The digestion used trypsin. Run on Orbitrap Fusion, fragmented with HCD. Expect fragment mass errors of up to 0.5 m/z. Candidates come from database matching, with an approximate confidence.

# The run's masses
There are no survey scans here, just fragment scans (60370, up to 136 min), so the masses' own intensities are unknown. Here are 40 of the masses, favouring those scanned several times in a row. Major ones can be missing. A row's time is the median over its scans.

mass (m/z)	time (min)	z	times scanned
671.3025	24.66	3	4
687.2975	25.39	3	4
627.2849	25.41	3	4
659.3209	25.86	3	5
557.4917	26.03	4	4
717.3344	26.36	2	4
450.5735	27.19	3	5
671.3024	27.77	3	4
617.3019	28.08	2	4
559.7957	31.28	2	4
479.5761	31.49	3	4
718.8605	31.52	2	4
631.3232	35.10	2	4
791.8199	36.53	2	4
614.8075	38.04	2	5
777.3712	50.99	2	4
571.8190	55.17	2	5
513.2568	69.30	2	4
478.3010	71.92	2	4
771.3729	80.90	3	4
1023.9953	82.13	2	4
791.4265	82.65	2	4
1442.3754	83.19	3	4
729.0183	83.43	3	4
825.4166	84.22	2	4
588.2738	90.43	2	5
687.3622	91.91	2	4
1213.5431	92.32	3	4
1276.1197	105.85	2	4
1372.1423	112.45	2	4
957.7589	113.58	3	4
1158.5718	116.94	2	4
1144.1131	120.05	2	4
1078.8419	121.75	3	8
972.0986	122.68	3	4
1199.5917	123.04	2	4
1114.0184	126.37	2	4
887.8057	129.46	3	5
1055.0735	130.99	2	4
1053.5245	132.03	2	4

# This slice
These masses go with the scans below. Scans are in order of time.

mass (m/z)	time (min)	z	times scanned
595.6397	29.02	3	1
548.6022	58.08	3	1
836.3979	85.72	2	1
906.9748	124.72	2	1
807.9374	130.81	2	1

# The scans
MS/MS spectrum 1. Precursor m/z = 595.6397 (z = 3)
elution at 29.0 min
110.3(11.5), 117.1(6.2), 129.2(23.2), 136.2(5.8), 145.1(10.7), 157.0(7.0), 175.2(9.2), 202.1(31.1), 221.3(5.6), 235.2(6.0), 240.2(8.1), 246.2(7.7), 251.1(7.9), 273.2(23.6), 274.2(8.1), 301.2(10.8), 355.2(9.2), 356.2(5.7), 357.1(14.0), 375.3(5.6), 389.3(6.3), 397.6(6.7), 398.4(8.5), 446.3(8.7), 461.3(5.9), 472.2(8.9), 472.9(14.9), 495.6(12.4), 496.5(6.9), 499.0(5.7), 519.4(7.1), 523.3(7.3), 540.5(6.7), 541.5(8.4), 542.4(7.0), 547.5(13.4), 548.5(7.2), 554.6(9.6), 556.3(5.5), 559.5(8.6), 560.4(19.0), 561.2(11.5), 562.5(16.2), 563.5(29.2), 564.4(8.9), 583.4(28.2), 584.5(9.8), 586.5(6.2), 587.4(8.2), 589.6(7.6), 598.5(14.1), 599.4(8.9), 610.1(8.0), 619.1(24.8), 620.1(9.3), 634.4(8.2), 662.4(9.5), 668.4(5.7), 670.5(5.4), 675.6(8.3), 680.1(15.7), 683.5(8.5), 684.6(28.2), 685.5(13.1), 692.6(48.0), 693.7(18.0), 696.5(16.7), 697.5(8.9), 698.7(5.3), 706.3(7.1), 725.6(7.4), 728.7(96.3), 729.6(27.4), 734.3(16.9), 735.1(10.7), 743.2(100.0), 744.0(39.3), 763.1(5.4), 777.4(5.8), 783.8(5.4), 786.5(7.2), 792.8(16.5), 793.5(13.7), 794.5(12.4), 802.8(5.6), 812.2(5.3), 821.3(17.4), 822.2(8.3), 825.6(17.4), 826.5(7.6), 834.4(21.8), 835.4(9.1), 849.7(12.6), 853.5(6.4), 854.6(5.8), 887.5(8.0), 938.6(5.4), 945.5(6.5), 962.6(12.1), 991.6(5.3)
Annotation: 246.2 = y(2), 461.3 = y(4), 598.5 = y(5), 938.6 = y(8), 583.4 = y(10)++, 619.1 = y(11)++, 692.6 = y(12)++, 743.2 = y(13)++, 792.8 = y(14)++, 821.3 = y(15)++, 849.7 = y(16)++, 145.1 = b(2), 202.1 = b(3), 301.2 = b(4), 472.9 = b(10)++, 834.4 = b(16)++, 825.6 = b(16)-H2O++, 117.1 = a(2)
Best candidate: SGGVTFAARPQDHSQKV (confidence 99%)

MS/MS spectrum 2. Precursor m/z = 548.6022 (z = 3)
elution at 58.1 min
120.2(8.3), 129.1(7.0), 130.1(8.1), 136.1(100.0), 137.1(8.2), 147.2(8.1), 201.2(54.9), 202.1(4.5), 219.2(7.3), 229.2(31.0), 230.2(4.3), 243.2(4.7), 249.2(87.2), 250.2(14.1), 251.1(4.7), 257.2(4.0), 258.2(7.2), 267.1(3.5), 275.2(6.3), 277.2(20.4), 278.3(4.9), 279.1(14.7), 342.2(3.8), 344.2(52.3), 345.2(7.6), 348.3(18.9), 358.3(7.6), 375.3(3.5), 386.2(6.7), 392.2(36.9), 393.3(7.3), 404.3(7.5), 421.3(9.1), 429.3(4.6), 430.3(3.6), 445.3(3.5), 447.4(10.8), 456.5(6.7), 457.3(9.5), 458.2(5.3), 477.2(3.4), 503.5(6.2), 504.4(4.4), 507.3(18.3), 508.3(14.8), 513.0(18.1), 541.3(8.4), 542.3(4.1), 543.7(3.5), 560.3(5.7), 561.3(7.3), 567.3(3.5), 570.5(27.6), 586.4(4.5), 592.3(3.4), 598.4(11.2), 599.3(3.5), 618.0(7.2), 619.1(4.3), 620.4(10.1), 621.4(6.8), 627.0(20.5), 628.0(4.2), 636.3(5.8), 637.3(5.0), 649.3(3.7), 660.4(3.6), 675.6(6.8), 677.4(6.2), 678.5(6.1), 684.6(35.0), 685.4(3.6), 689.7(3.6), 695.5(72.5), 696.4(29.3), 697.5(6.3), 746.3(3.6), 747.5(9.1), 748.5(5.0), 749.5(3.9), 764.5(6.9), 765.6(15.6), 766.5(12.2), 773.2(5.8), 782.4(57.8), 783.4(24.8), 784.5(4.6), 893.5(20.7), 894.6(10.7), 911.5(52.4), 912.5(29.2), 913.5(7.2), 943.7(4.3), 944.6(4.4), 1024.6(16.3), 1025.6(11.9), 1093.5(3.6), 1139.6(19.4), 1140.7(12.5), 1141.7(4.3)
Annotation: 147.2 = y(1), 275.2 = y(2), 404.3 = y(3), 541.3 = y(4), 598.4 = y(5), 695.5 = y(6), 348.3 = y(6)++, 782.4 = y(7), 911.5 = y(8), 1024.6 = y(9), 513.0 = y(9)++, 1139.6 = y(10), 570.5 = y(10)++, 627.0 = y(11)++, 684.6 = y(12)++, 277.2 = b(2), 392.2 = b(3), 620.4 = b(5), 130.1 = y(1)-NH3, 257.2 = y(2)-H2O, 258.2 = y(2)-NH3, 386.2 = y(3)-H2O, 764.5 = y(7)-H2O, 893.5 = y(8)-H2O, 447.4 = y(8)-H2O++, 249.2 = a(2), 136.1 = imm Y, 393.3 = b(3) 13C, 599.3 = y(5) 13C, 696.4 = y(6) 13C, 783.4 = y(7) 13C, 894.6 = y(8)-H2O 13C, 912.5 = y(8) 13C, 1025.6 = y(9) 13C, 1140.7 = y(10) 13C
Best candidate: LYDLDIESPGHEQK (confidence 99%)

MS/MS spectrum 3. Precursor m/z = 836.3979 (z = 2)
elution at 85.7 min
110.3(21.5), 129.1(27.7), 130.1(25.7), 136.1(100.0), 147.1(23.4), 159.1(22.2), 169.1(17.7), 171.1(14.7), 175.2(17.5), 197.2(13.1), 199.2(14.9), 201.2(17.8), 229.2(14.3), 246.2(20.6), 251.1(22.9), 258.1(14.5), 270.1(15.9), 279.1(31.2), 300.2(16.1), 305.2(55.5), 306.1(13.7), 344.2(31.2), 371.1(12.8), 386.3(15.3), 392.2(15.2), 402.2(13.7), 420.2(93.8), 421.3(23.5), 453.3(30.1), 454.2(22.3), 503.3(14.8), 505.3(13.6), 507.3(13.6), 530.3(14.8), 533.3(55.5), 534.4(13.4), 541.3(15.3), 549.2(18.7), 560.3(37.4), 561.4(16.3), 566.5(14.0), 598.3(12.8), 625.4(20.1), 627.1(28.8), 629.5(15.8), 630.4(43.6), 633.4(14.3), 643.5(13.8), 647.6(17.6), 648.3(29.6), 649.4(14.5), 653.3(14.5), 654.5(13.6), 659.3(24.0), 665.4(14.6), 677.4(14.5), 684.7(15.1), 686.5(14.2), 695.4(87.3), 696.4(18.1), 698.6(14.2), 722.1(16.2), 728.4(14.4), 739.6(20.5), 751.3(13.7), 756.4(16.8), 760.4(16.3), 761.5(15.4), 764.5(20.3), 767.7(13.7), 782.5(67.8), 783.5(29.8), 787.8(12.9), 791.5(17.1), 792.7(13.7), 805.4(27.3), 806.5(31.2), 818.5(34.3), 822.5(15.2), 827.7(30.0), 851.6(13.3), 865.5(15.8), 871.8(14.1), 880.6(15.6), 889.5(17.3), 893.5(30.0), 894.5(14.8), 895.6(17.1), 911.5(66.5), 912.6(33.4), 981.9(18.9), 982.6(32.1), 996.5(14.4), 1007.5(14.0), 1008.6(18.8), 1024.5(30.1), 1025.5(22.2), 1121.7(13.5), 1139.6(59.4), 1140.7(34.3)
Against scan 2, this peptide measures about 28.00 Da heavier. Shared peaks include scan 2's y(4), y(5), y(6), y(7), y(8), y(9), y(10) and y(11)++. Moved by the same mass: that scan's b(2) to 305.2, b(3) to 420.2, b(5) to 648.3.
Annotation: 147.1 = y(1), 541.3 = y(4), 598.3 = y(5), 695.4 = y(6), 782.5 = y(7), 911.5 = y(8), 1024.5 = y(9), 1139.6 = y(10), 627.1 = y(11)++, 305.2 = b(2), 420.2 = b(3), 533.3 = b(4), 648.3 = b(5), 129.1 = y(1)-H2O, 386.3 = y(3)-H2O, 677.4 = y(6)-H2O, 1007.5 = y(9)-NH3, 402.2 = b(3)-H2O, 630.4 = b(5)-H2O, 392.2 = a(3), 505.3 = a(4), 827.7 = p-H2O++, 110.3 = imm H, 136.1 = imm Y, 421.3 = b(3) 13C, 534.4 = b(4) 13C, 649.4 = b(5) 13C, 696.4 = y(6) 13C, 783.5 = y(7) 13C, 912.6 = y(8) 13C, 1025.5 = y(9) 13C, 1140.7 = y(10) 13C
Best candidate: (fo)-LYDLDIESPGHEQK (confidence 90%)

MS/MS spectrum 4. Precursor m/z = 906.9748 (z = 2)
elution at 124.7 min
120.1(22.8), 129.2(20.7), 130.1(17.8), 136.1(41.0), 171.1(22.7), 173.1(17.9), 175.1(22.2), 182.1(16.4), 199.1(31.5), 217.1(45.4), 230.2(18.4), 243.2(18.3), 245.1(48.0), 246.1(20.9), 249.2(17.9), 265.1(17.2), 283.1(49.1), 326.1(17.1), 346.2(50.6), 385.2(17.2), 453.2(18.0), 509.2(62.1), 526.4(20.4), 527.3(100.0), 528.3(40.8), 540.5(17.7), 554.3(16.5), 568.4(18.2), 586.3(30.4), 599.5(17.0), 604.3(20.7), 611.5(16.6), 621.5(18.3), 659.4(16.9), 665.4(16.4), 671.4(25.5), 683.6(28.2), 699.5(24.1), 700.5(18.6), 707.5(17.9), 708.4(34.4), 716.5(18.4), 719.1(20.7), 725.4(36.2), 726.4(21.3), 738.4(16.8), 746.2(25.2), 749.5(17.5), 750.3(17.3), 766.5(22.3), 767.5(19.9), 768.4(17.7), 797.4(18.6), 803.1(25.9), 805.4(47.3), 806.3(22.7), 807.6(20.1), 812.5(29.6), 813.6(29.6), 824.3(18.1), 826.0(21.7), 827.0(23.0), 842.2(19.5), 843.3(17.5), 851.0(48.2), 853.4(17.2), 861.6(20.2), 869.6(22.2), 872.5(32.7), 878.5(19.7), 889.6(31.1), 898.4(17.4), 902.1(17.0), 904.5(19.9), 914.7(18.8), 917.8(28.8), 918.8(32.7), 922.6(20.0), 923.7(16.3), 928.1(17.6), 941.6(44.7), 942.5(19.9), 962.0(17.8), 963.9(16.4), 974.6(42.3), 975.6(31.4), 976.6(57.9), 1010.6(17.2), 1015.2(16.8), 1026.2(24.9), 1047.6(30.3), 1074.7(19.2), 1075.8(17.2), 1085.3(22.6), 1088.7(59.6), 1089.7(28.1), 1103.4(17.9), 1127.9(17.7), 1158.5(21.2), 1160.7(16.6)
Annotation: 182.1 = y(1), 283.1 = y(2), 527.3 = y(4), 725.4 = y(6), 872.5 = y(7), 230.2 = b(2), 586.3 = b(5), 699.5 = b(6), 812.5 = b(7), 941.6 = b(8), 1088.7 = b(9), 265.1 = y(2)-H2O, 326.1 = b(3)-NH3, 568.4 = b(5)-H2O, 671.4 = a(6), 120.1 = imm F, 136.1 = imm Y, 528.3 = y(4) 13C, 726.4 = y(6) 13C, 942.5 = b(8) 13C, 1089.7 = b(9) 13C
Best candidate: TKLNELLEFPTPFTY (confidence 99%)

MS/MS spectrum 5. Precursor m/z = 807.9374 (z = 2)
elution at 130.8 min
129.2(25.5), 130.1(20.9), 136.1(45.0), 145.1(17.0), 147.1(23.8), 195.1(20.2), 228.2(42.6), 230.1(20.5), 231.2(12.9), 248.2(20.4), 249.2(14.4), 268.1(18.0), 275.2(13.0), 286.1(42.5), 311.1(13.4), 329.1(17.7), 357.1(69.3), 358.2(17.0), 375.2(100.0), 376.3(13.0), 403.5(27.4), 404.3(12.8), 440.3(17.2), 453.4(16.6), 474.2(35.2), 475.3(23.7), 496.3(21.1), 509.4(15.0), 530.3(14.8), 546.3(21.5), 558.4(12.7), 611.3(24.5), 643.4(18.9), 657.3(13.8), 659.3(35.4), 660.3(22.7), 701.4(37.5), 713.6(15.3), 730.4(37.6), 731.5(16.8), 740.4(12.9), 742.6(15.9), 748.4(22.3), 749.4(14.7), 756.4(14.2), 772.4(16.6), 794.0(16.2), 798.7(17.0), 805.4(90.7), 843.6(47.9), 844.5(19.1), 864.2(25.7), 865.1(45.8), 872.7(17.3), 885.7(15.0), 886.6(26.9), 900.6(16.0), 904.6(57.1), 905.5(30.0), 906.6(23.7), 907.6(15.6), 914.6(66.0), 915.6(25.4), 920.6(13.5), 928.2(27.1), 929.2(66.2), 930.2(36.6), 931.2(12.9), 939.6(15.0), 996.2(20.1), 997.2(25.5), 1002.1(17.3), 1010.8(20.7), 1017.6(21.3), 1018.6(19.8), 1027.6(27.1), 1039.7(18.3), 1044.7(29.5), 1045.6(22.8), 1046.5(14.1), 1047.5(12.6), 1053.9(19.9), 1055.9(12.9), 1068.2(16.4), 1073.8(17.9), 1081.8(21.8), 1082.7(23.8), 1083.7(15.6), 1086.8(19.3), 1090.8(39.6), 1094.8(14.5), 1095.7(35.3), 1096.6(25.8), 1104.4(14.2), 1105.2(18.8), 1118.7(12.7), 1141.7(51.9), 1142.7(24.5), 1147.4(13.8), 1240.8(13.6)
Annotation: 147.1 = y(1), 275.2 = y(3), 475.3 = y(5), 546.3 = y(6), 659.3 = y(7), 730.4 = y(8), 843.6 = y(9), 914.6 = y(10), 1027.6 = y(11), 1141.7 = y(12), 1240.8 = y(13), 375.2 = b(4), 474.2 = b(5), 701.4 = b(7), 772.4 = b(8), 286.1 = b(3)-H2O, 357.1 = b(4)-H2O, 358.2 = b(4)-H2O 13C, 376.3 = b(4) 13C, 731.5 = y(8) 13C, 844.5 = y(9) 13C, 915.6 = y(10) 13C, 1142.7 = y(12) 13C
Best candidate: (fo)-SSTAVNLALALAAEGAK (confidence 50%); alternatively SS(fo)TAVNLALALAAEGAK (confidence 15%); alternatively S(fo)STAVNLALALAAEGAK (confidence 15%); alternatively SST(fo)AVNLALALAAEGAK (confidence 5%)
Too few site-determining ions to place the modification firmly.

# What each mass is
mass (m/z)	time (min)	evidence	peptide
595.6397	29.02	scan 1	SGGVTFAARPQDHSQKV
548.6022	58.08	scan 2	LYDLDIESPGHEQK
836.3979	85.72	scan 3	(fo)-LYDLDIESPGHEQK
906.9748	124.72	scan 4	TKLNELLEFPTPFTY
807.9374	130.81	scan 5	(fo)-SSTAVNLALALAAEGAK (site uncertain)